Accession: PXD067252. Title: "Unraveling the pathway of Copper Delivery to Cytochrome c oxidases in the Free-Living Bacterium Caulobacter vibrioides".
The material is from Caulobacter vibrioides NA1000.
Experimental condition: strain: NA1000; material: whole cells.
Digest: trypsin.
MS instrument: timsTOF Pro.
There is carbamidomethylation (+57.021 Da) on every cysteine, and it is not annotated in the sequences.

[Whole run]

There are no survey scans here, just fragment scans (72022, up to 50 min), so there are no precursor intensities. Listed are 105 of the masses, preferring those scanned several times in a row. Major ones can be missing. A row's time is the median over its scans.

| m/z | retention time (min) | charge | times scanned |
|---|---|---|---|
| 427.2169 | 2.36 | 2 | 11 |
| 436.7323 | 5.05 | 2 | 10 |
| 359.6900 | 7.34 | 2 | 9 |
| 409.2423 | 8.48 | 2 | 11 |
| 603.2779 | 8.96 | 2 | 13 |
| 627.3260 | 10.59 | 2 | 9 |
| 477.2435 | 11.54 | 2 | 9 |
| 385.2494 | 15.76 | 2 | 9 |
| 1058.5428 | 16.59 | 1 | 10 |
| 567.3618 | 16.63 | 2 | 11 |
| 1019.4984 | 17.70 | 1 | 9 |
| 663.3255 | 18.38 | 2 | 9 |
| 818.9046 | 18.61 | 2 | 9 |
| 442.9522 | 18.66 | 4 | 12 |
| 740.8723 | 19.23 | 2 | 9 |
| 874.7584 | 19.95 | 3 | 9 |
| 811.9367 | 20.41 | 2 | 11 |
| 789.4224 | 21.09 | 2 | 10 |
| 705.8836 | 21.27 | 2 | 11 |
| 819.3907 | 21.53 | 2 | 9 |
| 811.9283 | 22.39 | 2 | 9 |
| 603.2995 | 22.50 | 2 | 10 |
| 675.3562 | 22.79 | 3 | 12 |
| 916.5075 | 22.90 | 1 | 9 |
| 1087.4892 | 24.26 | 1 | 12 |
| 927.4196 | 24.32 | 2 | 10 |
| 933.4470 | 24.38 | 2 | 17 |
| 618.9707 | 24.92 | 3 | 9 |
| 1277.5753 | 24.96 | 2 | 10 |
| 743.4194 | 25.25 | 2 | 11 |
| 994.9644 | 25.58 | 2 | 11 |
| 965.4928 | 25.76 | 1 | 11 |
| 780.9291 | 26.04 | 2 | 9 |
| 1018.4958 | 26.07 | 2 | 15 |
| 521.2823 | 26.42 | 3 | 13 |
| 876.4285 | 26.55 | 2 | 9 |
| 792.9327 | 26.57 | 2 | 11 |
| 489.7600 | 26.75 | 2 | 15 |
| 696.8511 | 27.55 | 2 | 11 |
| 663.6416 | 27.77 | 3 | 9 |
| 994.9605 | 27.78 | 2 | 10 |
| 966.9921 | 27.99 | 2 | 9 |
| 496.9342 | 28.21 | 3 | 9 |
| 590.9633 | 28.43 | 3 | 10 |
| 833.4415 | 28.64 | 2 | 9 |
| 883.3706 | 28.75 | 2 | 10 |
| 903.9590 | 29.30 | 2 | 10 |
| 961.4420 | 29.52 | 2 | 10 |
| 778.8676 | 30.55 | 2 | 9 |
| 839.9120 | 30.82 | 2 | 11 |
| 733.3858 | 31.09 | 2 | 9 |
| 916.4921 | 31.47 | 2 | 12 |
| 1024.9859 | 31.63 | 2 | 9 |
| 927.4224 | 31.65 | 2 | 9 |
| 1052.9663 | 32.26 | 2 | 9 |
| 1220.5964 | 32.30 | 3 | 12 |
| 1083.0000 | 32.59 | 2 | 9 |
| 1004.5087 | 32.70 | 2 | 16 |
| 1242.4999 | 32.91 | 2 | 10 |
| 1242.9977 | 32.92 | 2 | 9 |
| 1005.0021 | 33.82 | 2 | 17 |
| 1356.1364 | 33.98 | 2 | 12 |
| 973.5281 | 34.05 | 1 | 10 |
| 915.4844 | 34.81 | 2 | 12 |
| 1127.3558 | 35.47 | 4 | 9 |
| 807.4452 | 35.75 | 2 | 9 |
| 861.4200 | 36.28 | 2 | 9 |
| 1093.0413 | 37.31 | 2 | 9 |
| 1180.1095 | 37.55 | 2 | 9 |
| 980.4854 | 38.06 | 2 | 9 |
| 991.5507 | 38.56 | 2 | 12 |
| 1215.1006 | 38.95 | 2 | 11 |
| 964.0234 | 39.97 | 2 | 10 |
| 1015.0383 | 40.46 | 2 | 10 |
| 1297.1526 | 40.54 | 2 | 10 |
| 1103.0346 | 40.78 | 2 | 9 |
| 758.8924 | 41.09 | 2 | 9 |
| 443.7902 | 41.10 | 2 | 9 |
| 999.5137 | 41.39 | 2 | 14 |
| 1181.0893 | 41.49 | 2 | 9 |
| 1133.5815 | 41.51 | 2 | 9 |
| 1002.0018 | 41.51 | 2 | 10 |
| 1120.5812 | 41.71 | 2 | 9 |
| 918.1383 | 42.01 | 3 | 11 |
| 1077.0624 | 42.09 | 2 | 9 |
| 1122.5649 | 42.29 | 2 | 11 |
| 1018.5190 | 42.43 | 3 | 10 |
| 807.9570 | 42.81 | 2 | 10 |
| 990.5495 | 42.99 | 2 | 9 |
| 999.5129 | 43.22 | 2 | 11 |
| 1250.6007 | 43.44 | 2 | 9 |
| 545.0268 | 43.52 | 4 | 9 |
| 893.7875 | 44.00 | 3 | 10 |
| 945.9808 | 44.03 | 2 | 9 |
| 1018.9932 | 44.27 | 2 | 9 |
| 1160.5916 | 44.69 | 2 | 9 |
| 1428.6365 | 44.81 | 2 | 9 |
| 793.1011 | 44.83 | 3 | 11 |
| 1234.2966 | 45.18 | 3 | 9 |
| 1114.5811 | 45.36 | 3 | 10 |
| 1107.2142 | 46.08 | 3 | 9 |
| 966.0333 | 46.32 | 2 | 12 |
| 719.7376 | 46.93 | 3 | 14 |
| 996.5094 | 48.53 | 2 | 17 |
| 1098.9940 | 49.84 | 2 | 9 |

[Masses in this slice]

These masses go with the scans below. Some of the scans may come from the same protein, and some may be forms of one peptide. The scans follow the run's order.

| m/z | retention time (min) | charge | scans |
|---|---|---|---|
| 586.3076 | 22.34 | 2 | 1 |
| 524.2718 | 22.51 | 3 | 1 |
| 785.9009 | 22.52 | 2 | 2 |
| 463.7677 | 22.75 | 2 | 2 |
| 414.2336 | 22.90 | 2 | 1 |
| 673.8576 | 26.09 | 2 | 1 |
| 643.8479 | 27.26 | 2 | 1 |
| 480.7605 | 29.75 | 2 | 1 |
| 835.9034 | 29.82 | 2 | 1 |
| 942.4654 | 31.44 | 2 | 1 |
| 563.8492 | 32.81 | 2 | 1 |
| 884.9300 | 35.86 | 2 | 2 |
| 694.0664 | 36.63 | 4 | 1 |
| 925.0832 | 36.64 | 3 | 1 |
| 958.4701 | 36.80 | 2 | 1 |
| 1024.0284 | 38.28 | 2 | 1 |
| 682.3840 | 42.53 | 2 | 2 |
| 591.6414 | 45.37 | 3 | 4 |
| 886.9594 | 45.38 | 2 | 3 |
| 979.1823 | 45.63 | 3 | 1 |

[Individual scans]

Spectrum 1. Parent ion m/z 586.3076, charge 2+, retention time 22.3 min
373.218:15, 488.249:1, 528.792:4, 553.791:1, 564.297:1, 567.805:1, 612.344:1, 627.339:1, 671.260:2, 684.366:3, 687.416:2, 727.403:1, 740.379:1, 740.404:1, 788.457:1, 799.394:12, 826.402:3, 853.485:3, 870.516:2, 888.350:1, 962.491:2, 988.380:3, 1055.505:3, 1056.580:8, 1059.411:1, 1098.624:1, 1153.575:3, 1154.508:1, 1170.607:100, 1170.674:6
Best candidate: DGEILRDPTR [highly likely]
Labelled peaks:
373.218:15 = y(3), 488.249:1 = y(4), 528.792:4 = y(9)²⁺, 553.791:1 = ?, 564.297:1 = ?, 567.805:1 = ?, 612.344:1 = ?, 627.339:1 = ?, 671.260:2 = ?, 684.366:3 = b(6), 687.416:2 = ?, 727.403:1 = ?, 740.379:1 = ?, 740.404:1 = y(6)-NH3, 788.457:1 = ?, 799.394:12 = b(7), 826.402:3 = ?, 853.485:3 = y(7)-NH3, 870.516:2 = y(7), 888.350:1 = ?, 962.491:2 = ?, 988.380:3 = ?, 1055.505:3 = ?, 1056.580:8 = y(9), 1059.411:1 = ?, 1098.624:1 = ?, 1153.575:3 = ?, 1154.508:1 = ?, 1170.607:100 = ?, 1170.674:6 = ?

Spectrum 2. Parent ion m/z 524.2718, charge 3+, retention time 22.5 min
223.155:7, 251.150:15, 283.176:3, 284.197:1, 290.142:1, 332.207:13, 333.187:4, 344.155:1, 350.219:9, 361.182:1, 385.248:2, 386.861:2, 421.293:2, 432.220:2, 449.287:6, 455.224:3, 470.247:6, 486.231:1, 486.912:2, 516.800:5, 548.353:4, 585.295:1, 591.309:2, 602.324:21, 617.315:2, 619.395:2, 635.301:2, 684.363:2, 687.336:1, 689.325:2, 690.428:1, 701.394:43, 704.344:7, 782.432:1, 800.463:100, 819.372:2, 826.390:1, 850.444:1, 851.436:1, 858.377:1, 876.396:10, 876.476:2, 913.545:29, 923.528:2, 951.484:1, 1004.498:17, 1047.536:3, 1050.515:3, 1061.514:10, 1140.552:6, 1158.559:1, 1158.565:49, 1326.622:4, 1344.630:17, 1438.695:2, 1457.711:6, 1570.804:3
Best candidate: LLGEPGKGDSFHTGR [almost certain]
Labelled peaks:
223.155:7 = ?, 251.150:15 = ?, 283.176:3 = int. PGK, 284.197:1 = b(3), 290.142:1 = ?, 332.207:13 = ?, 333.187:4 = y(3), 344.155:1 = ?, 350.219:9 = ?, 361.182:1 = ?, 385.248:2 = ?, 386.861:2 = ?, 421.293:2 = ?, 432.220:2 = ?, 449.287:6 = ?, 455.224:3 = int. PGKGD, 470.247:6 = y(4), 486.231:1 = ?, 486.912:2 = ?, 516.800:5 = ?, 548.353:4 = ?, 585.295:1 = ?, 591.309:2 = ?, 602.324:21 = ?, 617.315:2 = y(5), 619.395:2 = ?, 635.301:2 = y(12)-H2O²⁺, 684.363:2 = ?, 687.336:1 = ?, 689.325:2 = ?, 690.428:1 = ?, 701.394:43 = ?, 704.344:7 = y(6), 782.432:1 = ?, 800.463:100 = ?, 819.372:2 = y(7), 826.390:1 = ?, 850.444:1 = ?, 851.436:1 = ?, 858.377:1 = y(8)-H2O, 876.396:10 = y(8), 876.476:2 = ?, 913.545:29 = ?, 923.528:2 = ?, 951.484:1 = ?, 1004.498:17 = y(9), 1047.536:3 = ?, 1050.515:3 = ?, 1061.514:10 = y(10), 1140.552:6 = y(11)-H2O, 1158.559:1 = ?, 1158.565:49 = y(11), 1326.622:4 = y(13)-H2O, 1344.630:17 = y(13), 1438.695:2 = ?, 1457.711:6 = y(14), 1570.804:3 = p

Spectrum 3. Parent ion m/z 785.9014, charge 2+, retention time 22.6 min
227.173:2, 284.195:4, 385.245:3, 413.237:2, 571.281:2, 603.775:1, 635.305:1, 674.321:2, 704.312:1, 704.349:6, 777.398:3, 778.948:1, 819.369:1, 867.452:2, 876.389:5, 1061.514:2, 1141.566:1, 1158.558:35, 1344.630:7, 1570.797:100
The same neutral mass as scan 2, in a different charge state and at about the same time. Recurring here: that scan's b(3), y(6), y(7), y(8), y(10), y(11) and y(13).
Best candidate: LLGEPGKGDSFHTGR [almost certain]
Labelled peaks:
227.173:2 = b(2), 284.195:4 = b(3), 385.245:3 = a(4), 413.237:2 = b(4), 571.281:2 = ?, 603.775:1 = ?, 635.305:1 = y(12)-H2O²⁺, 674.321:2 = ?, 704.312:1 = ?, 704.349:6 = y(6), 777.398:3 = ?, 778.948:1 = ?, 819.369:1 = y(7), 867.452:2 = b(9), 876.389:5 = y(8), 1061.514:2 = y(10), 1141.566:1 = ?, 1158.558:35 = y(11), 1344.630:7 = y(13), 1570.797:100 = p

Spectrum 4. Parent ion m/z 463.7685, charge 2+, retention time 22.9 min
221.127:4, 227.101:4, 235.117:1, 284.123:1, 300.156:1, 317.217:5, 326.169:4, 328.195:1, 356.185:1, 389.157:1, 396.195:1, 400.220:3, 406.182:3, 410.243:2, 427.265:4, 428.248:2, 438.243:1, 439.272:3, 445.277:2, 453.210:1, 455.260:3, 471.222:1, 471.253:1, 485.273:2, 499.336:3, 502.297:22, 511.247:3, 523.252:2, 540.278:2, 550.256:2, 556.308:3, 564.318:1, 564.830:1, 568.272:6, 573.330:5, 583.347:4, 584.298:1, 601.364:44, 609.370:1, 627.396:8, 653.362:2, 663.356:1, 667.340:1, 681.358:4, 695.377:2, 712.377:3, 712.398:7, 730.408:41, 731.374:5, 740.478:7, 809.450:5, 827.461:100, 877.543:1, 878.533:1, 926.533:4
Best candidate: VPEVGQGIK [almost certain]
Labelled peaks:
221.127:4 = ?, 227.101:4 = int. PE, 235.117:1 = ?, 284.123:1 = ?, 300.156:1 = ?, 317.217:5 = y(3), 326.169:4 = b(3), 328.195:1 = ?, 356.185:1 = ?, 389.157:1 = ?, 396.195:1 = ?, 400.220:3 = ?, 406.182:3 = ?, 410.243:2 = ?, 427.265:4 = y(4)-H2O, 428.248:2 = y(4)-NH3, 438.243:1 = ?, 439.272:3 = ?, 445.277:2 = y(4), 453.210:1 = ?, 455.260:3 = p-NH3²⁺, 471.222:1 = ?, 471.253:1 = ?, 485.273:2 = y(5)-NH3, 499.336:3 = ?, 502.297:22 = y(5), 511.247:3 = int. PEVGQ, 523.252:2 = ?, 540.278:2 = ?, 550.256:2 = ?, 556.308:3 = ?, 564.318:1 = ?, 564.830:1 = ?, 568.272:6 = int. PEVGQG, 573.330:5 = ?, 583.347:4 = ?, 584.298:1 = ?, 601.364:44 = y(6), 609.370:1 = ?, 627.396:8 = ?, 653.362:2 = ?, 663.356:1 = ?, 667.340:1 = b(7), 681.358:4 = ?, 695.377:2 = ?, 712.377:3 = ?, 712.398:7 = y(7)-H2O, 730.408:41 = y(7), 731.374:5 = ?, 740.478:7 = ?, 809.450:5 = y(8)-H2O, 827.461:100 = y(8), 877.543:1 = ?, 878.533:1 = ?, 926.533:4 = p

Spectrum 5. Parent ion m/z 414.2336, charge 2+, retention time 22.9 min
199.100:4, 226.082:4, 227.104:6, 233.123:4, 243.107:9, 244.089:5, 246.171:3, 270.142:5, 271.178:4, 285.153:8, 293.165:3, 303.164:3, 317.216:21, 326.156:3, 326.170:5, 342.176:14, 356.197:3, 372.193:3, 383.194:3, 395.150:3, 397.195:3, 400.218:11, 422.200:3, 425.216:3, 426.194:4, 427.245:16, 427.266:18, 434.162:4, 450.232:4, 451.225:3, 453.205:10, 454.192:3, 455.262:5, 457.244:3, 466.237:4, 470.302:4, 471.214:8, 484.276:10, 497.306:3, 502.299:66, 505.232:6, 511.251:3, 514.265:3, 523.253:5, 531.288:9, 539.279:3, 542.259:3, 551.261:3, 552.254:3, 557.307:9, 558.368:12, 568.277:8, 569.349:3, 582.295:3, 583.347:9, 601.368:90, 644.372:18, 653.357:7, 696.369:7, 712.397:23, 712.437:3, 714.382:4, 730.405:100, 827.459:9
Relative to scan 4, the neutral mass is about 99.07 Da lighter. The peaks in common include scan 4's y(3), y(5), y(6) and y(7). Moved by the same mass: that scan's b(3) to 227.104 (b(2) here), b(7) to 568.277 (b(6) here).
Best candidate: PEVGQGIK [almost certain]
Labelled peaks:
199.100:4 = ?, 226.082:4 = ?, 227.104:6 = b(2), 233.123:4 = ?, 243.107:9 = int. GQG, 244.089:5 = ?, 246.171:3 = ?, 270.142:5 = ?, 271.178:4 = ?, 285.153:8 = ?, 293.165:3 = ?, 303.164:3 = ?, 317.216:21 = y(3), 326.156:3 = ?, 326.170:5 = b(3), 342.176:14 = int. VGQG, 356.197:3 = ?, 372.193:3 = ?, 383.194:3 = b(4), 395.150:3 = ?, 397.195:3 = ?, 400.218:11 = ?, 422.200:3 = ?, 425.216:3 = ?, 426.194:4 = ?, 427.245:16 = ?, 427.266:18 = y(4)-H2O, 434.162:4 = ?, 450.232:4 = ?, 451.225:3 = ?, 453.205:10 = ?, 454.192:3 = ?, 455.262:5 = ?, 457.244:3 = ?, 466.237:4 = ?, 470.302:4 = ?, 471.214:8 = ?, 484.276:10 = ?, 497.306:3 = ?, 502.299:66 = y(5), 505.232:6 = ?, 511.251:3 = b(5), 514.265:3 = ?, 523.253:5 = ?, 531.288:9 = ?, 539.279:3 = ?, 542.259:3 = ?, 551.261:3 = ?, 552.254:3 = ?, 557.307:9 = ?, 558.368:12 = ?, 568.277:8 = b(6), 569.349:3 = ?, 582.295:3 = ?, 583.347:9 = ?, 601.368:90 = y(6), 644.372:18 = ?, 653.357:7 = ?, 696.369:7 = ?, 712.397:23 = y(7)-H2O, 712.437:3 = ?, 714.382:4 = ?, 730.405:100 = y(7), 827.459:9 = p

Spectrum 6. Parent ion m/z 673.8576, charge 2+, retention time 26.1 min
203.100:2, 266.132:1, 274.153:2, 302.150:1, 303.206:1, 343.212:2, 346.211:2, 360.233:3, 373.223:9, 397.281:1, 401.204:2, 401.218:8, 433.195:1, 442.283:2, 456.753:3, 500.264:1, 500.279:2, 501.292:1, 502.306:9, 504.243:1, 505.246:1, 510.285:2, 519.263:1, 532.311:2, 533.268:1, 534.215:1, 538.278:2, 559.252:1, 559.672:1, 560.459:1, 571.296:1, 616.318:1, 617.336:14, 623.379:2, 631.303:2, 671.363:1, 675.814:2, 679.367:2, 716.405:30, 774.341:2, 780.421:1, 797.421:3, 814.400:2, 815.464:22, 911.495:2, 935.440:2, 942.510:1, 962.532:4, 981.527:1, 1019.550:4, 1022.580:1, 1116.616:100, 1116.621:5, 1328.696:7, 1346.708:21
Best candidate: TEPGFVVDAAGKR [almost certain]
Labelled peaks:
203.100:2 = a(2), 266.132:1 = ?, 274.153:2 = ?, 302.150:1 = int. PGF, 303.206:1 = ?, 343.212:2 = y(3)-NH3, 346.211:2 = int. FVV, 360.233:3 = y(3), 373.223:9 = ?, 397.281:1 = ?, 401.204:2 = ?, 401.218:8 = int. PGFV, 433.195:1 = ?, 442.283:2 = ?, 456.753:3 = ?, 500.264:1 = ?, 500.279:2 = ?, 501.292:1 = ?, 502.306:9 = y(5), 504.243:1 = ?, 505.246:1 = ?, 510.285:2 = y(10)²⁺, 519.263:1 = ?, 532.311:2 = ?, 533.268:1 = ?, 534.215:1 = ?, 538.278:2 = ?, 559.252:1 = ?, 559.672:1 = ?, 560.459:1 = ?, 571.296:1 = ?, 616.318:1 = ?, 617.336:14 = y(6), 623.379:2 = ?, 631.303:2 = b(6), 671.363:1 = ?, 675.814:2 = ?, 679.367:2 = ?, 716.405:30 = y(7), 774.341:2 = ?, 780.421:1 = ?, 797.421:3 = ?, 814.400:2 = ?, 815.464:22 = y(8), 911.495:2 = ?, 935.440:2 = ?, 942.510:1 = ?, 962.532:4 = y(9), 981.527:1 = ?, 1019.550:4 = y(10), 1022.580:1 = ?, 1116.616:100 = y(11), 1116.621:5 = ?, 1328.696:7 = ?, 1346.708:21 = ?

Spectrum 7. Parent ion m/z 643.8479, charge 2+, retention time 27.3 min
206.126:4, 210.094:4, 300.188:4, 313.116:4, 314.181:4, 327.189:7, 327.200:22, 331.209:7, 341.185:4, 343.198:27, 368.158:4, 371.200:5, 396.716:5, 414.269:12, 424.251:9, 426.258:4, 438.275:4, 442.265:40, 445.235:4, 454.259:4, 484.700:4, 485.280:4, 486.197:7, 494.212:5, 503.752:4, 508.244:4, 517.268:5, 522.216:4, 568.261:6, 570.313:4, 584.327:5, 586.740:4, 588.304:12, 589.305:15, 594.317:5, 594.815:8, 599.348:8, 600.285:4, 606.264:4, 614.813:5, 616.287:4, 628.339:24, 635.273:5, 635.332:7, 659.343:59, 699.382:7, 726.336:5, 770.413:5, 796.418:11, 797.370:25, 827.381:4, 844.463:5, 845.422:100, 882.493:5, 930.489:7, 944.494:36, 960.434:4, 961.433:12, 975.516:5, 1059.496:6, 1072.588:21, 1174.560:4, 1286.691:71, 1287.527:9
Best candidate: VDKVWAAADVGR [almost certain]
Labelled peaks:
206.126:4 = ?, 210.094:4 = ?, 300.188:4 = ?, 313.116:4 = ?, 314.181:4 = y(3)-NH3, 327.189:7 = ?, 327.200:22 = ?, 331.209:7 = y(3), 341.185:4 = b(6)-H2O²⁺, 343.198:27 = b(3), 368.158:4 = ?, 371.200:5 = ?, 396.716:5 = ?, 414.269:12 = a(4), 424.251:9 = b(4)-H2O, 426.258:4 = ?, 438.275:4 = ?, 442.265:40 = b(4), 445.235:4 = ?, 454.259:4 = ?, 484.700:4 = ?, 485.280:4 = ?, 486.197:7 = ?, 494.212:5 = ?, 503.752:4 = ?, 508.244:4 = ?, 517.268:5 = y(5), 522.216:4 = ?, 568.261:6 = ?, 570.313:4 = ?, 584.327:5 = ?, 586.740:4 = ?, 588.304:12 = y(6), 589.305:15 = ?, 594.317:5 = y(11)²⁺, 594.815:8 = ?, 599.348:8 = ?, 600.285:4 = ?, 606.264:4 = ?, 614.813:5 = ?, 616.287:4 = ?, 628.339:24 = b(5), 635.273:5 = ?, 635.332:7 = p-NH3²⁺, 659.343:59 = y(7), 699.382:7 = b(6), 726.336:5 = ?, 770.413:5 = b(7), 796.418:11 = ?, 797.370:25 = ?, 827.381:4 = ?, 844.463:5 = ?, 845.422:100 = y(8), 882.493:5 = ?, 930.489:7 = ?, 944.494:36 = y(9), 960.434:4 = ?, 961.433:12 = ?, 975.516:5 = ?, 1059.496:6 = ?, 1072.588:21 = y(10), 1174.560:4 = ?, 1286.691:71 = p, 1287.527:9 = ?
Probable co-eluting peptide: LNVYASAEYEK (2+, m/z 643.81): b(3) at 327.200, y(4) at 568.261, y(7) at 797.370, y(8) at 960.434, y(9) at 1059.496

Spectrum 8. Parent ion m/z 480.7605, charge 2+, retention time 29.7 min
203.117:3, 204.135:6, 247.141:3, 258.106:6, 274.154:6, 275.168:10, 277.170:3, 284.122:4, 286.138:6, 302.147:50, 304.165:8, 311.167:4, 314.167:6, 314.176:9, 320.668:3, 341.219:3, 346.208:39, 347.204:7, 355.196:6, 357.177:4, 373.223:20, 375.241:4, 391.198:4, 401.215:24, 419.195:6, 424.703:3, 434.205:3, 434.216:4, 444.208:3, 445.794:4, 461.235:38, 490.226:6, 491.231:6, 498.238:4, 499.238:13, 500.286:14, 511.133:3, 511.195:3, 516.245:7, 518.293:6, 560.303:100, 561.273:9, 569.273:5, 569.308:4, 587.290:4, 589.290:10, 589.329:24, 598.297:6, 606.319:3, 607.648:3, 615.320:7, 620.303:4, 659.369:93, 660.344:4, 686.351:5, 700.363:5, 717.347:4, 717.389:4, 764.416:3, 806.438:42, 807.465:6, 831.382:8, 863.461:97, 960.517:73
Best candidate: PGFVVDAAGK [almost certain]
Labelled peaks:
203.117:3 = ?, 204.135:6 = y(2), 247.141:3 = int. FV, 258.106:6 = int. DAA, 274.154:6 = a(3), 275.168:10 = y(3), 277.170:3 = ?, 284.122:4 = ?, 286.138:6 = int. VDA, 302.147:50 = b(3), 304.165:8 = int. GFV, 311.167:4 = ?, 314.167:6 = ?, 314.176:9 = ?, 320.668:3 = ?, 341.219:3 = ?, 346.208:39 = y(4), 347.204:7 = ?, 355.196:6 = ?, 357.177:4 = int. VDAA, 373.223:20 = a(4), 375.241:4 = ?, 391.198:4 = ?, 401.215:24 = b(4), 419.195:6 = ?, 424.703:3 = ?, 434.205:3 = ?, 434.216:4 = ?, 444.208:3 = y(5)-NH3, 445.794:4 = ?, 461.235:38 = y(5), 490.226:6 = ?, 491.231:6 = ?, 498.238:4 = ?, 499.238:13 = ?, 500.286:14 = b(5), 511.133:3 = ?, 511.195:3 = ?, 516.245:7 = ?, 518.293:6 = ?, 560.303:100 = y(6), 561.273:9 = ?, 569.273:5 = ?, 569.308:4 = ?, 587.290:4 = ?, 589.290:10 = ?, 589.329:24 = ?, 598.297:6 = ?, 606.319:3 = ?, 607.648:3 = ?, 615.320:7 = b(6), 620.303:4 = ?, 659.369:93 = y(7), 660.344:4 = ?, 686.351:5 = b(7), 700.363:5 = ?, 717.347:4 = ?, 717.389:4 = ?, 764.416:3 = ?, 806.438:42 = y(8), 807.465:6 = ?, 831.382:8 = ?, 863.461:97 = y(9), 960.517:73 = p

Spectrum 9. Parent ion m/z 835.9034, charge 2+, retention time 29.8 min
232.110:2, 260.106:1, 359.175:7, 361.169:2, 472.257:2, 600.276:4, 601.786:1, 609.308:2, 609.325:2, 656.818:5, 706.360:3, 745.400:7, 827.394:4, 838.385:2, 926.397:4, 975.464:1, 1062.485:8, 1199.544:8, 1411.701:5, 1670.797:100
Best candidate: no reliable match

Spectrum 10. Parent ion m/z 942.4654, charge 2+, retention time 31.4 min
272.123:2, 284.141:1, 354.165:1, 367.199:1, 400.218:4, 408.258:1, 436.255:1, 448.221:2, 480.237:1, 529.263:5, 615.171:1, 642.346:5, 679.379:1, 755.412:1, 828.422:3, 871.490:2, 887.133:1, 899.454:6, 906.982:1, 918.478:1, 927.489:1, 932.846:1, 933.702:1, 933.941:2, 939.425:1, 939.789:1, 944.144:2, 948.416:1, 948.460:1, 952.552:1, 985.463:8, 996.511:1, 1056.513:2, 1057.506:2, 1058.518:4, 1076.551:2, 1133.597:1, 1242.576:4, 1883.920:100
Best candidate: DGKVEIWAPTQNPESGR [highly likely]
Labelled peaks:
272.123:2 = ?, 284.141:1 = ?, 354.165:1 = ?, 367.199:1 = ?, 400.218:4 = b(4), 408.258:1 = ?, 436.255:1 = ?, 448.221:2 = y(4), 480.237:1 = ?, 529.263:5 = b(5), 615.171:1 = ?, 642.346:5 = b(6), 679.379:1 = ?, 755.412:1 = ?, 828.422:3 = b(7), 871.490:2 = ?, 887.133:1 = ?, 899.454:6 = b(8), 906.982:1 = ?, 918.478:1 = ?, 927.489:1 = ?, 932.846:1 = ?, 933.702:1 = ?, 933.941:2 = p-NH3²⁺, 939.425:1 = ?, 939.789:1 = ?, 944.144:2 = ?, 948.416:1 = ?, 948.460:1 = ?, 952.552:1 = ?, 985.463:8 = y(9), 996.511:1 = b(9), 1056.513:2 = y(10), 1057.506:2 = ?, 1058.518:4 = ?, 1076.551:2 = ?, 1133.597:1 = ?, 1242.576:4 = y(11), 1883.920:100 = p

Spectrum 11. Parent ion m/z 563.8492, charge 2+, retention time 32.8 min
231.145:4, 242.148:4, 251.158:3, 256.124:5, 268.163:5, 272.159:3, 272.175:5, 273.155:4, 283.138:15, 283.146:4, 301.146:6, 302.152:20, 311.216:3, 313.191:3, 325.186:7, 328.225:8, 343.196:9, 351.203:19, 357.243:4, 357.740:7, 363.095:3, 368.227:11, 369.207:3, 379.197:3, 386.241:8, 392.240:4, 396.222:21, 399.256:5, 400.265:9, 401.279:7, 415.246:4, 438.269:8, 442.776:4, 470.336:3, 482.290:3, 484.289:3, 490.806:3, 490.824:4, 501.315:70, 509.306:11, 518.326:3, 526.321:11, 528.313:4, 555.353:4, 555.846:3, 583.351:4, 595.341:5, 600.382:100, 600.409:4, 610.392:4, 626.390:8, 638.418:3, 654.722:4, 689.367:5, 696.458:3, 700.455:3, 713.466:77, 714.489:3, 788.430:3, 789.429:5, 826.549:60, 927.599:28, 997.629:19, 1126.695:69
Best candidate: GAATLLVTKPR [almost certain]
Labelled peaks:
231.145:4 = ?, 242.148:4 = ?, 251.158:3 = ?, 256.124:5 = ?, 268.163:5 = ?, 272.159:3 = ?, 272.175:5 = y(2), 273.155:4 = a(4), 283.138:15 = b(4)-H2O, 283.146:4 = ?, 301.146:6 = b(4), 302.152:20 = ?, 311.216:3 = ?, 313.191:3 = ?, 325.186:7 = ?, 328.225:8 = int. TLL, 343.196:9 = ?, 351.203:19 = ?, 357.243:4 = y(6)²⁺, 357.740:7 = ?, 363.095:3 = ?, 368.227:11 = ?, 369.207:3 = ?, 379.197:3 = ?, 386.241:8 = ?, 392.240:4 = ?, 396.222:21 = b(5)-H2O, 399.256:5 = ?, 400.265:9 = y(3), 401.279:7 = ?, 415.246:4 = ?, 438.269:8 = ?, 442.776:4 = ?, 470.336:3 = ?, 482.290:3 = ?, 484.289:3 = y(4)-NH3, 490.806:3 = ?, 490.824:4 = y(9)-H2O²⁺, 501.315:70 = y(4), 509.306:11 = b(6)-H2O, 518.326:3 = ?, 526.321:11 = ?, 528.313:4 = ?, 555.353:4 = ?, 555.846:3 = ?, 583.351:4 = y(5)-NH3, 595.341:5 = ?, 600.382:100 = y(5), 600.409:4 = ?, 610.392:4 = ?, 626.390:8 = b(7), 638.418:3 = ?, 654.722:4 = ?, 689.367:5 = ?, 696.458:3 = ?, 700.455:3 = ?, 713.466:77 = y(6), 714.489:3 = ?, 788.430:3 = ?, 789.429:5 = ?, 826.549:60 = y(7), 927.599:28 = y(8), 997.629:19 = ?, 1126.695:69 = p

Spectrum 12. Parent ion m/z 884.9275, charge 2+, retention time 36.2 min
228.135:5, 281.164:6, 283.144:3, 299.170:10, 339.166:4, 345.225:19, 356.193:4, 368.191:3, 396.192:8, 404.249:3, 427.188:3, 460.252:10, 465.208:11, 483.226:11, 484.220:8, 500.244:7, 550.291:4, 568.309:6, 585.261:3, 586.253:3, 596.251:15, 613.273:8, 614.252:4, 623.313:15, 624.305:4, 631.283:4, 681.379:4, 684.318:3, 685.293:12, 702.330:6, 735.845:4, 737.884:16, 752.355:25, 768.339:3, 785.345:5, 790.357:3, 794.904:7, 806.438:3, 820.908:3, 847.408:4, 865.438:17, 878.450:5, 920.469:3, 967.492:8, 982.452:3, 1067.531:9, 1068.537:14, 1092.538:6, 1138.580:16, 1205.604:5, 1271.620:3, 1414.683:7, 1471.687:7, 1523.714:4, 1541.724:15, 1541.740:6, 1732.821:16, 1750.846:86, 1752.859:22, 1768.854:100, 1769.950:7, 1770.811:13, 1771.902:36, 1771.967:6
Best candidate: QVAGGSMATTLEYDGLR [almost certain]
Labelled peaks:
228.135:5 = b(2), 281.164:6 = b(3)-H2O, 283.144:3 = ?, 299.170:10 = b(3), 339.166:4 = b(4)-NH3, 345.225:19 = y(3), 356.193:4 = b(4), 368.191:3 = ?, 396.192:8 = b(5)-NH3, 404.249:3 = ?, 427.188:3 = ?, 460.252:10 = y(4), 465.208:11 = ?, 483.226:11 = b(6)-NH3, 484.220:8 = ?, 500.244:7 = b(6), 550.291:4 = ?, 568.309:6 = ?, 585.261:3 = ?, 586.253:3 = ?, 596.251:15 = ?, 613.273:8 = b(7)-H2O, 614.252:4 = b(7)-NH3, 623.313:15 = y(5), 624.305:4 = ?, 631.283:4 = b(7), 681.379:4 = ?, 684.318:3 = b(8)-H2O, 685.293:12 = b(8)-NH3, 702.330:6 = b(8), 735.845:4 = y(14)²⁺, 737.884:16 = ?, 752.355:25 = y(6), 768.339:3 = ?, 785.345:5 = ?, 790.357:3 = ?, 794.904:7 = ?, 806.438:3 = ?, 820.908:3 = y(16)²⁺, 847.408:4 = ?, 865.438:17 = y(7), 878.450:5 = ?, 920.469:3 = ?, 967.492:8 = ?, 982.452:3 = ?, 1067.531:9 = y(9), 1068.537:14 = ?, 1092.538:6 = ?, 1138.580:16 = y(10), 1205.604:5 = ?, 1271.620:3 = ?, 1414.683:7 = ?, 1471.687:7 = ?, 1523.714:4 = y(15)-H2O, 1541.724:15 = y(15), 1541.740:6 = ?, 1732.821:16 = ?, 1750.846:86 = ?, 1752.859:22 = ?, 1768.854:100 = p, 1769.950:7 = ?, 1770.811:13 = ?, 1771.902:36 = ?, 1771.967:6 = ?

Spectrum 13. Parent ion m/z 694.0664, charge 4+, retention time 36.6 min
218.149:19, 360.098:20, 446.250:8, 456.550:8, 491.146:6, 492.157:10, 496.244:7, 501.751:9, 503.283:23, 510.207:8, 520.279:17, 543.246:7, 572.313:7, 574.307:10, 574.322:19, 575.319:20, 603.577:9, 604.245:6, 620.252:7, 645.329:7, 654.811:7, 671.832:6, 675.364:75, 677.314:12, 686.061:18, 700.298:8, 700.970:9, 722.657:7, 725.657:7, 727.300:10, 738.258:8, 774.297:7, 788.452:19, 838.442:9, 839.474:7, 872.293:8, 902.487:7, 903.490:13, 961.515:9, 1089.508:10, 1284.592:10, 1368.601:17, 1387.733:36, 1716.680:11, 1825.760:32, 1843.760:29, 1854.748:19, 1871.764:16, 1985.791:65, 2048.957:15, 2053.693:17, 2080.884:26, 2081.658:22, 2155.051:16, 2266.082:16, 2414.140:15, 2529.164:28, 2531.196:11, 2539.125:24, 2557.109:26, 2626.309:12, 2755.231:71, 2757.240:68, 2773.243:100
Best candidate: EDDMQHDFYRPGGWHNLTAGLDAK [highly likely]
Labelled peaks:
218.149:19 = y(2), 360.098:20 = b(3), 446.250:8 = ?, 456.550:8 = ?, 491.146:6 = b(4), 492.157:10 = ?, 496.244:7 = ?, 501.751:9 = ?, 503.283:23 = y(5), 510.207:8 = ?, 520.279:17 = y(10)²⁺, 543.246:7 = ?, 572.313:7 = ?, 574.307:10 = ?, 574.322:19 = y(6), 575.319:20 = ?, 603.577:9 = ?, 604.245:6 = ?, 620.252:7 = ?, 645.329:7 = ?, 654.811:7 = ?, 671.832:6 = ?, 675.364:75 = y(7), 677.314:12 = ?, 686.061:18 = ?, 700.298:8 = b(17)³⁺, 700.970:9 = ?, 722.657:7 = ?, 725.657:7 = ?, 727.300:10 = ?, 738.258:8 = b(6)-H2O, 774.297:7 = ?, 788.452:19 = y(8), 838.442:9 = ?, 839.474:7 = ?, 872.293:8 = ?, 902.487:7 = y(9), 903.490:13 = ?, 961.515:9 = ?, 1089.508:10 = ?, 1284.592:10 = ?, 1368.601:17 = ?, 1387.733:36 = ?, 1716.680:11 = b(14)-H2O, 1825.760:32 = ?, 1843.760:29 = a(15), 1854.748:19 = b(15)-NH3, 1871.764:16 = b(15), 1985.791:65 = b(16), 2048.957:15 = ?, 2053.693:17 = ?, 2080.884:26 = b(17)-H2O, 2081.658:22 = ?, 2155.051:16 = y(19), 2266.082:16 = y(20)-NH3, 2414.140:15 = y(21), 2529.164:28 = y(22), 2531.196:11 = ?, 2539.125:24 = ?, 2557.109:26 = ?, 2626.309:12 = ?, 2755.231:71 = ?, 2757.240:68 = ?, 2773.243:100 = p

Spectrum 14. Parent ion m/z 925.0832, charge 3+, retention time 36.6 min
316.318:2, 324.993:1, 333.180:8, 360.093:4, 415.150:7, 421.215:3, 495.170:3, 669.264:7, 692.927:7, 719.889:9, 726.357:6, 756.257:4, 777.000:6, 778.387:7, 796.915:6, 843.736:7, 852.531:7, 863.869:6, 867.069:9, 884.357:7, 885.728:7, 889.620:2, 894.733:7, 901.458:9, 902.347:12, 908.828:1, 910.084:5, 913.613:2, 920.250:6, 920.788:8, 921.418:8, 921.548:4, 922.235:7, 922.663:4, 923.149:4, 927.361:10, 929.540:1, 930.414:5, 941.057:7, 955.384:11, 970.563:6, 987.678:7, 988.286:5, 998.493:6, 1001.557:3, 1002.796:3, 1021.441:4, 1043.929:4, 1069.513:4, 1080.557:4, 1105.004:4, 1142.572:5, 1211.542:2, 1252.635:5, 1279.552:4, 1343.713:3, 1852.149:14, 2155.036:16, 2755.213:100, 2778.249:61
Best candidate: EDDMQHDFYRPGGWHNLTAGLDAK [about even]
Labelled peaks:
316.318:2 = ?, 324.993:1 = ?, 333.180:8 = y(3), 360.093:4 = ?, 415.150:7 = ?, 421.215:3 = ?, 495.170:3 = ?, 669.264:7 = b(10)²⁺, 692.927:7 = ?, 719.889:9 = ?, 726.357:6 = ?, 756.257:4 = b(6), 777.000:6 = ?, 778.387:7 = ?, 796.915:6 = y(15)²⁺, 843.736:7 = ?, 852.531:7 = ?, 863.869:6 = ?, 867.069:9 = ?, 884.357:7 = ?, 885.728:7 = ?, 889.620:2 = ?, 894.733:7 = ?, 901.458:9 = ?, 902.347:12 = ?, 908.828:1 = ?, 910.084:5 = ?, 913.613:2 = ?, 920.250:6 = ?, 920.788:8 = ?, 921.418:8 = ?, 921.548:4 = ?, 922.235:7 = ?, 922.663:4 = ?, 923.149:4 = ?, 927.361:10 = b(15)-H2O²⁺, 929.540:1 = ?, 930.414:5 = ?, 941.057:7 = ?, 955.384:11 = ?, 970.563:6 = ?, 987.678:7 = ?, 988.286:5 = ?, 998.493:6 = ?, 1001.557:3 = ?, 1002.796:3 = ?, 1021.441:4 = ?, 1043.929:4 = ?, 1069.513:4 = y(19)-NH3²⁺, 1080.557:4 = ?, 1105.004:4 = ?, 1142.572:5 = ?, 1211.542:2 = ?, 1252.635:5 = ?, 1279.552:4 = ?, 1343.713:3 = ?, 1852.149:14 = ?, 2155.036:16 = y(19), 2755.213:100 = ?, 2778.249:61 = ?

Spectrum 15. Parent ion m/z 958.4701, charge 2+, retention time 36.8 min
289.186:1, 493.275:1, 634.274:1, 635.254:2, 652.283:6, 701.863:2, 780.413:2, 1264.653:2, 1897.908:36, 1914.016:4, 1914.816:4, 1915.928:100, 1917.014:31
Best candidate: QWAEHPTASQSTVGFAAK [about even]
Labelled peaks:
289.186:1 = y(3), 493.275:1 = y(5), 634.274:1 = b(5)-H2O, 635.254:2 = b(5)-NH3, 652.283:6 = b(5), 701.863:2 = ?, 780.413:2 = y(8), 1264.653:2 = y(13), 1897.908:36 = ?, 1914.016:4 = ?, 1914.816:4 = ?, 1915.928:100 = p, 1917.014:31 = ?

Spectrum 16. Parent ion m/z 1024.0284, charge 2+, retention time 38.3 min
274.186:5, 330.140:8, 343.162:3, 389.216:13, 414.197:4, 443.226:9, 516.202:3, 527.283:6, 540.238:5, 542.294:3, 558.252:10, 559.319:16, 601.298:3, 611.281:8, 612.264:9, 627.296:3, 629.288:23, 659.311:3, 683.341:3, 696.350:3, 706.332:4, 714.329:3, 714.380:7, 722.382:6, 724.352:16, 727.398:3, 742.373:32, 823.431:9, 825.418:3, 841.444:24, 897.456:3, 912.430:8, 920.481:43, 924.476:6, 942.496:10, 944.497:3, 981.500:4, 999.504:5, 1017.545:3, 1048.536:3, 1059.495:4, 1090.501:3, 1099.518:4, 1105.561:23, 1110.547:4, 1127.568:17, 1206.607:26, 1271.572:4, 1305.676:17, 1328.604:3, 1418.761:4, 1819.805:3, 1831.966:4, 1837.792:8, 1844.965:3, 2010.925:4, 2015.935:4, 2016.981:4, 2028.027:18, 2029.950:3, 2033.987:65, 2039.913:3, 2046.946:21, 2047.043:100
Best candidate: SQNLDAIVTGQPTYGIDVR [almost certain]
Labelled peaks:
274.186:5 = y(2), 330.140:8 = b(3), 343.162:3 = int. NLD, 389.216:13 = y(3), 414.197:4 = int. NLDA, 443.226:9 = b(4), 516.202:3 = ?, 527.283:6 = ?, 540.238:5 = b(5)-H2O, 542.294:3 = y(5)-NH3, 558.252:10 = b(5), 559.319:16 = y(5), 601.298:3 = ?, 611.281:8 = b(6)-H2O, 612.264:9 = b(6)-NH3, 627.296:3 = ?, 629.288:23 = b(6), 659.311:3 = ?, 683.341:3 = ?, 696.350:3 = ?, 706.332:4 = ?, 714.329:3 = ?, 714.380:7 = a(7), 722.382:6 = y(6), 724.352:16 = ?, 727.398:3 = ?, 742.373:32 = b(7), 823.431:9 = y(7), 825.418:3 = ?, 841.444:24 = b(8), 897.456:3 = ?, 912.430:8 = ?, 920.481:43 = y(8), 924.476:6 = b(9)-H2O, 942.496:10 = b(9), 944.497:3 = ?, 981.500:4 = b(10)-H2O, 999.504:5 = b(10), 1017.545:3 = ?, 1048.536:3 = y(9), 1059.495:4 = ?, 1090.501:3 = ?, 1099.518:4 = ?, 1105.561:23 = y(10), 1110.547:4 = b(11)-NH3, 1127.568:17 = b(11), 1206.607:26 = y(11), 1271.572:4 = ?, 1305.676:17 = y(12), 1328.604:3 = ?, 1418.761:4 = y(13), 1819.805:3 = ?, 1831.966:4 = y(17), 1837.792:8 = ?, 1844.965:3 = ?, 2010.925:4 = ?, 2015.935:4 = ?, 2016.981:4 = ?, 2028.027:18 = ?, 2029.950:3 = ?, 2033.987:65 = ?, 2039.913:3 = ?, 2046.946:21 = ?, 2047.043:100 = p

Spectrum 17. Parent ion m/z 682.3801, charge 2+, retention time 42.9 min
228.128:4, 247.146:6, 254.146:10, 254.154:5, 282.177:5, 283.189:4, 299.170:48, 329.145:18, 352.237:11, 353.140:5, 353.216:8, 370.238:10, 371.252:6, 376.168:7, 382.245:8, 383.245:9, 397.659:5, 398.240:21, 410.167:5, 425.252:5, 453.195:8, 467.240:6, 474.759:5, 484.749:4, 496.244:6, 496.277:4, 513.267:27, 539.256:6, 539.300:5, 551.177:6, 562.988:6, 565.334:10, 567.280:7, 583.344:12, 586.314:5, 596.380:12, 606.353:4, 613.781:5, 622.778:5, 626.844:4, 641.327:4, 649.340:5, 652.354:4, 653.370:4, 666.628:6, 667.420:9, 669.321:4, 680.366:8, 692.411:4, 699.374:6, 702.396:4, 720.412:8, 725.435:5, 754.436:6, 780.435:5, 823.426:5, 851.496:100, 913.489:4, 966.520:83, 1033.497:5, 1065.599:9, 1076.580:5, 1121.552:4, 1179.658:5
Best candidate: ALNVDPSAITIHL [almost certain]
Labelled peaks:
228.128:4 = ?, 247.146:6 = ?, 254.146:10 = ?, 254.154:5 = ?, 282.177:5 = ?, 283.189:4 = ?, 299.170:48 = b(3), 329.145:18 = int. NVD, 352.237:11 = ?, 353.140:5 = ?, 353.216:8 = ?, 370.238:10 = ?, 371.252:6 = ?, 376.168:7 = ?, 382.245:8 = y(3), 383.245:9 = ?, 397.659:5 = ?, 398.240:21 = b(4), 410.167:5 = ?, 425.252:5 = ?, 453.195:8 = ?, 467.240:6 = ?, 474.759:5 = y(9)-H2O²⁺, 484.749:4 = ?, 496.244:6 = b(5)-NH3, 496.277:4 = ?, 513.267:27 = b(5), 539.256:6 = ?, 539.300:5 = ?, 551.177:6 = ?, 562.988:6 = ?, 565.334:10 = ?, 567.280:7 = ?, 583.344:12 = int. PSAITI, 586.314:5 = ?, 596.380:12 = y(5), 606.353:4 = ?, 613.781:5 = ?, 622.778:5 = ?, 626.844:4 = ?, 641.327:4 = ?, 649.340:5 = ?, 652.354:4 = ?, 653.370:4 = ?, 666.628:6 = ?, 667.420:9 = y(6), 669.321:4 = ?, 680.366:8 = ?, 692.411:4 = ?, 699.374:6 = ?, 702.396:4 = ?, 720.412:8 = ?, 725.435:5 = ?, 754.436:6 = y(7), 780.435:5 = ?, 823.426:5 = ?, 851.496:100 = y(8), 913.489:4 = ?, 966.520:83 = y(9), 1033.497:5 = ?, 1065.599:9 = y(10), 1076.580:5 = ?, 1121.552:4 = ?, 1179.658:5 = y(11)

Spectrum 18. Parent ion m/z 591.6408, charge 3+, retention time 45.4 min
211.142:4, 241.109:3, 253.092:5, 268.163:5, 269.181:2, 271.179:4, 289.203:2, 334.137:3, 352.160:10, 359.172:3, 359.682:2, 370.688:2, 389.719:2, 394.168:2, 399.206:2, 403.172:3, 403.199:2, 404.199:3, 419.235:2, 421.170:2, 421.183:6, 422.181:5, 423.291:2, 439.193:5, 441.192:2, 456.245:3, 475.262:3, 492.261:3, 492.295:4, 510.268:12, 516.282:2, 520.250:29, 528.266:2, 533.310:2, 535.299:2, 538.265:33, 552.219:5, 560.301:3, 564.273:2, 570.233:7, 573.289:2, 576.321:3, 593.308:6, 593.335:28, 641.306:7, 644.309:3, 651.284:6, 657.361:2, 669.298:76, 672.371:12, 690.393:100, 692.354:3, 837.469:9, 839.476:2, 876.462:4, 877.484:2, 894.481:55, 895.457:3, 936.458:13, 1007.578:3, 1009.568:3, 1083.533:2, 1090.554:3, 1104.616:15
Best candidate: HDVSVMPLGFPTGFLR [almost certain]
Labelled peaks:
211.142:4 = int. PL, 241.109:3 = ?, 253.092:5 = b(2), 268.163:5 = int. PLG, 269.181:2 = ?, 271.179:4 = y(2)-NH3, 289.203:2 = ?, 334.137:3 = ?, 352.160:10 = b(3), 359.172:3 = ?, 359.682:2 = ?, 370.688:2 = ?, 389.719:2 = ?, 394.168:2 = ?, 399.206:2 = int. MPLG, 403.172:3 = ?, 403.199:2 = int. GFPT, 404.199:3 = ?, 419.235:2 = y(7)²⁺, 421.170:2 = ?, 421.183:6 = b(4)-H2O, 422.181:5 = ?, 423.291:2 = ?, 439.193:5 = b(4), 441.192:2 = ?, 456.245:3 = ?, 475.262:3 = y(4)-NH3, 492.261:3 = ?, 492.295:4 = y(4), 510.268:12 = a(5), 516.282:2 = int. PTGFL, 520.250:29 = b(5)-H2O, 528.266:2 = ?, 533.310:2 = ?, 535.299:2 = ?, 538.265:33 = b(5), 552.219:5 = ?, 560.301:3 = ?, 564.273:2 = ?, 570.233:7 = ?, 573.289:2 = ?, 576.321:3 = y(5)-NH3, 593.308:6 = ?, 593.335:28 = y(5), 641.306:7 = b(12)²⁺, 644.309:3 = ?, 651.284:6 = b(6)-H2O, 657.361:2 = ?, 669.298:76 = b(6), 672.371:12 = y(6)-H2O, 690.393:100 = y(6), 692.354:3 = ?, 837.469:9 = y(7), 839.476:2 = ?, 876.462:4 = y(8)-H2O, 877.484:2 = ?, 894.481:55 = y(8), 895.457:3 = ?, 936.458:13 = b(9), 1007.578:3 = y(9), 1009.568:3 = ?, 1083.533:2 = b(10), 1090.554:3 = ?, 1104.616:15 = y(10)

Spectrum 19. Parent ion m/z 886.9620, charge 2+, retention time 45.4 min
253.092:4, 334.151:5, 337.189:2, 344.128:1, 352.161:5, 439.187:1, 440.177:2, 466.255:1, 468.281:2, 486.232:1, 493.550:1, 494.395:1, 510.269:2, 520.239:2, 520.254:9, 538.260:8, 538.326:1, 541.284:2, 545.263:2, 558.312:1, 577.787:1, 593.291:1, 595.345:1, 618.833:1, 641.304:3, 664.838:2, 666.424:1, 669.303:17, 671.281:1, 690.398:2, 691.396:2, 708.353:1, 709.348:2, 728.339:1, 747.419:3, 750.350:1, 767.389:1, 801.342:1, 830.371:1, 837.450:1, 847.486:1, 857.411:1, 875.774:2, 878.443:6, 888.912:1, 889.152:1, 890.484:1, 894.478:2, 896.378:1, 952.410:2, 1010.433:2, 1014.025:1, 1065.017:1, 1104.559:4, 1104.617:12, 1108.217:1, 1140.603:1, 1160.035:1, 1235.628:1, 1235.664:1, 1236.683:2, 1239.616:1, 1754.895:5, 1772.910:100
The same neutral mass as scan 18, in a different charge state and at about the same time. Shared peaks include that scan's b(3), b(4), b(5), b(6), y(6), y(7), y(8) and y(10).
Best candidate: HDVSVMPLGFPTGFLR [almost certain]
Labelled peaks:
253.092:4 = b(2), 334.151:5 = b(3)-H2O, 337.189:2 = ?, 344.128:1 = ?, 352.161:5 = b(3), 439.187:1 = b(4), 440.177:2 = ?, 466.255:1 = ?, 468.281:2 = ?, 486.232:1 = ?, 493.550:1 = ?, 494.395:1 = ?, 510.269:2 = a(5), 520.239:2 = ?, 520.254:9 = b(5)-H2O, 538.260:8 = b(5), 538.326:1 = ?, 541.284:2 = ?, 545.263:2 = ?, 558.312:1 = ?, 577.787:1 = ?, 593.291:1 = ?, 595.345:1 = ?, 618.833:1 = ?, 641.304:3 = a(6), 664.838:2 = ?, 666.424:1 = ?, 669.303:17 = b(6), 671.281:1 = ?, 690.398:2 = y(6), 691.396:2 = ?, 708.353:1 = ?, 709.348:2 = ?, 728.339:1 = ?, 747.419:3 = ?, 750.350:1 = ?, 767.389:1 = ?, 801.342:1 = ?, 830.371:1 = ?, 837.450:1 = y(7), 847.486:1 = ?, 857.411:1 = ?, 875.774:2 = ?, 878.443:6 = p-NH3²⁺, 888.912:1 = ?, 889.152:1 = ?, 890.484:1 = ?, 894.478:2 = y(8), 896.378:1 = ?, 952.410:2 = ?, 1010.433:2 = ?, 1014.025:1 = ?, 1065.017:1 = ?, 1104.559:4 = ?, 1104.617:12 = y(10), 1108.217:1 = ?, 1140.603:1 = ?, 1160.035:1 = ?, 1235.628:1 = ?, 1235.664:1 = y(11), 1236.683:2 = ?, 1239.616:1 = ?, 1754.895:5 = ?, 1772.910:100 = p

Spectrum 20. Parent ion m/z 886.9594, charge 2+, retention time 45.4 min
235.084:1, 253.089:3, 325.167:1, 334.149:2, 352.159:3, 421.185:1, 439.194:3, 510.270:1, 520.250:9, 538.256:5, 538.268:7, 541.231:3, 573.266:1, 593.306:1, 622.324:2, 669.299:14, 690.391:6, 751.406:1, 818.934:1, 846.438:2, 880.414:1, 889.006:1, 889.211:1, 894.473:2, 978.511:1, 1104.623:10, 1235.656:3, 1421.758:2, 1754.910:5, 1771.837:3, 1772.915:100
The same neutral mass as scan 18, in a different charge state and at about the same time. Recurring here: scan 18's b(2), b(3), b(4), b(5), b(6), y(6), y(8) and y(10).
Best candidate: HDVSVMPLGFPTGFLR [highly likely]
Labelled peaks:
235.084:1 = b(2)-H2O, 253.089:3 = b(2), 325.167:1 = ?, 334.149:2 = b(3)-H2O, 352.159:3 = b(3), 421.185:1 = b(4)-H2O, 439.194:3 = b(4), 510.270:1 = ?, 520.250:9 = b(5)-H2O, 538.256:5 = b(5), 538.268:7 = ?, 541.231:3 = ?, 573.266:1 = ?, 593.306:1 = ?, 622.324:2 = ?, 669.299:14 = b(6), 690.391:6 = y(6), 751.406:1 = ?, 818.934:1 = ?, 846.438:2 = ?, 880.414:1 = ?, 889.006:1 = ?, 889.211:1 = ?, 894.473:2 = y(8), 978.511:1 = ?, 1104.623:10 = y(10), 1235.656:3 = y(11), 1421.758:2 = y(13), 1754.910:5 = ?, 1771.837:3 = ?, 1772.915:100 = p

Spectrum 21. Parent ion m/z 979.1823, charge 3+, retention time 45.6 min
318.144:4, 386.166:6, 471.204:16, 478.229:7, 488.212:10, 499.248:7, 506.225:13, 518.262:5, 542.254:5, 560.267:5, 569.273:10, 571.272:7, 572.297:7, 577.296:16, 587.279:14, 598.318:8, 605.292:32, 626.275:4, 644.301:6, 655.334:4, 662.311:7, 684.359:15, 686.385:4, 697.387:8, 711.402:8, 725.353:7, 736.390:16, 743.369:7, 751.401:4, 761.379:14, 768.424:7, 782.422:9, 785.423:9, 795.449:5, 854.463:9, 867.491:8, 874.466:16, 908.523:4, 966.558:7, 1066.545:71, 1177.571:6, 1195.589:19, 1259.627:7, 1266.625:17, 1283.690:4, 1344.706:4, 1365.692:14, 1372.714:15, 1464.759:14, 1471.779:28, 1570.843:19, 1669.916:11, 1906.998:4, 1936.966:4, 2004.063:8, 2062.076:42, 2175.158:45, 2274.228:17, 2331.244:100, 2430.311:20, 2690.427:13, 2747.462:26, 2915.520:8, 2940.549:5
Best candidate: STGPYVGVIGVNDIVVVAEPDAVLVCHR [almost certain]
Labelled peaks:
318.144:4 = int. GPY, 386.166:6 = int. GVND, 471.204:16 = ?, 478.229:7 = a(5), 488.212:10 = b(5)-H2O, 499.248:7 = ?, 506.225:13 = b(5), 518.262:5 = ?, 542.254:5 = ?, 560.267:5 = ?, 569.273:10 = ?, 571.272:7 = y(4), 572.297:7 = ?, 577.296:16 = a(6), 587.279:14 = b(6)-H2O, 598.318:8 = ?, 605.292:32 = b(6), 626.275:4 = ?, 644.301:6 = b(7)-H2O, 655.334:4 = ?, 662.311:7 = b(7), 684.359:15 = y(5), 686.385:4 = ?, 697.387:8 = ?, 711.402:8 = ?, 725.353:7 = ?, 736.390:16 = ?, 743.369:7 = b(8)-H2O, 751.401:4 = ?, 761.379:14 = b(8), 768.424:7 = ?, 782.422:9 = y(14)²⁺, 785.423:9 = ?, 795.449:5 = ?, 854.463:9 = y(7), 867.491:8 = ?, 874.466:16 = b(9), 908.523:4 = ?, 966.558:7 = ?, 1066.545:71 = y(9), 1177.571:6 = y(10)-H2O, 1195.589:19 = y(10), 1259.627:7 = b(13), 1266.625:17 = y(11), 1283.690:4 = ?, 1344.706:4 = a(14), 1365.692:14 = y(12), 1372.714:15 = b(14), 1464.759:14 = y(13), 1471.779:28 = b(15), 1570.843:19 = b(16), 1669.916:11 = b(17), 1906.998:4 = ?, 1936.966:4 = ?, 2004.063:8 = ?, 2062.076:42 = y(19), 2175.158:45 = y(20), 2274.228:17 = y(21), 2331.244:100 = y(22), 2430.311:20 = y(23), 2690.427:13 = y(25), 2747.462:26 = y(26), 2915.520:8 = ?, 2940.549:5 = ?

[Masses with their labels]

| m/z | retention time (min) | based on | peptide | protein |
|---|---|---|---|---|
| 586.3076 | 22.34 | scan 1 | DGEILRDPTR | Membrane-bound aldehyde dehydrogenase, large subunit (A0A0H3CA84) |
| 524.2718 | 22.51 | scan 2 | LLGEPGKGDSFHTGR | Membrane-bound aldehyde dehydrogenase, large subunit (A0A0H3CA84) |
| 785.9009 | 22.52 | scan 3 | LLGEPGKGDSFHTGR | Membrane-bound aldehyde dehydrogenase, large subunit (A0A0H3CA84) |
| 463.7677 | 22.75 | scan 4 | VPEVGQGIK | Membrane-bound aldehyde dehydrogenase, large subunit (A0A0H3CA84) |
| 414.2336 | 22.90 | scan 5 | PEVGQGIK | Membrane-bound aldehyde dehydrogenase, large subunit (A0A0H3CA84) |
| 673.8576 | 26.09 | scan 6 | TEPGFVVDAAGKR | Membrane-bound aldehyde dehydrogenase, large subunit (A0A0H3CA84) |
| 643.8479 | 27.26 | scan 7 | VDKVWAAADVGR | Membrane-bound aldehyde dehydrogenase, large subunit (A0A0H3CA84) |
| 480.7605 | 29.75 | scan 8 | PGFVVDAAGK | Membrane-bound aldehyde dehydrogenase, large subunit (A0A0H3CA84) |
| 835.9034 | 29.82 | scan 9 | not assigned | - |
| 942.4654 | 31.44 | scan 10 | DGKVEIWAPTQNPESGR | Membrane-bound aldehyde dehydrogenase, large subunit (A0A0H3CA84) |
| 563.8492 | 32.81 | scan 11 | GAATLLVTKPR | mannose-1-phosphate guanylyltransferase (A0A0H3CDV9) |
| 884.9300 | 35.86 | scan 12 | QVAGGSMATTLEYDGLR | Membrane-bound aldehyde dehydrogenase, large subunit (A0A0H3CA84) |
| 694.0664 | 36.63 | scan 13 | EDDMQHDFYRPGGWHNLTAGLDAK | Membrane-bound aldehyde dehydrogenase, large subunit (A0A0H3CA84) |
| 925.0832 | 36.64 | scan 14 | EDDMQHDFYRPGGWHNLTAGLDAK (uncertain) | Membrane-bound aldehyde dehydrogenase, large subunit (A0A0H3CA84), if the peptide is right |
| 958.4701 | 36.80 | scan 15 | QWAEHPTASQSTVGFAAK (uncertain) | Membrane-bound aldehyde dehydrogenase, large subunit (A0A0H3CA84), if the peptide is right |
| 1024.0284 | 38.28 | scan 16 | SQNLDAIVTGQPTYGIDVR | Membrane-bound aldehyde dehydrogenase, large subunit (A0A0H3CA84) |
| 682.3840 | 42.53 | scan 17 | ALNVDPSAITIHL | Membrane-bound aldehyde dehydrogenase, large subunit (A0A0H3CA84) |
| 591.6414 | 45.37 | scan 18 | HDVSVMPLGFPTGFLR | Membrane-bound aldehyde dehydrogenase, large subunit (A0A0H3CA84) |
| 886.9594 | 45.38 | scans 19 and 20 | HDVSVMPLGFPTGFLR | Membrane-bound aldehyde dehydrogenase, large subunit (A0A0H3CA84) |
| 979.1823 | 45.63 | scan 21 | STGPYVGVIGVNDIVVVAEPDAVLVCHR | mannose-1-phosphate guanylyltransferase (A0A0H3CDV9) |

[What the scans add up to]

- Scans 1, 2, 3, 4, 5, 6, 7, 8, 10, 12, 13, 16, 17, 18, 19 and 20: 13 peptides of Membrane-bound aldehyde dehydrogenase, large subunit (CCNA_02352, A0A0H3CA84). These scans cover residues 2-11, 61-69, 102-118, 145-157, 196-214, 358-374, 380-392, 429-452, 492-507, 546-560 and 611-622 of its 724 residues. Scans 14 and 15 may belong here too.
- Scans 11 and 21: 2 peptides of mannose-1-phosphate guanylyltransferase (CCNA_03733, A0A0H3CDV9). These scans cover residues 307-334 and 426-436 of its 436 residues.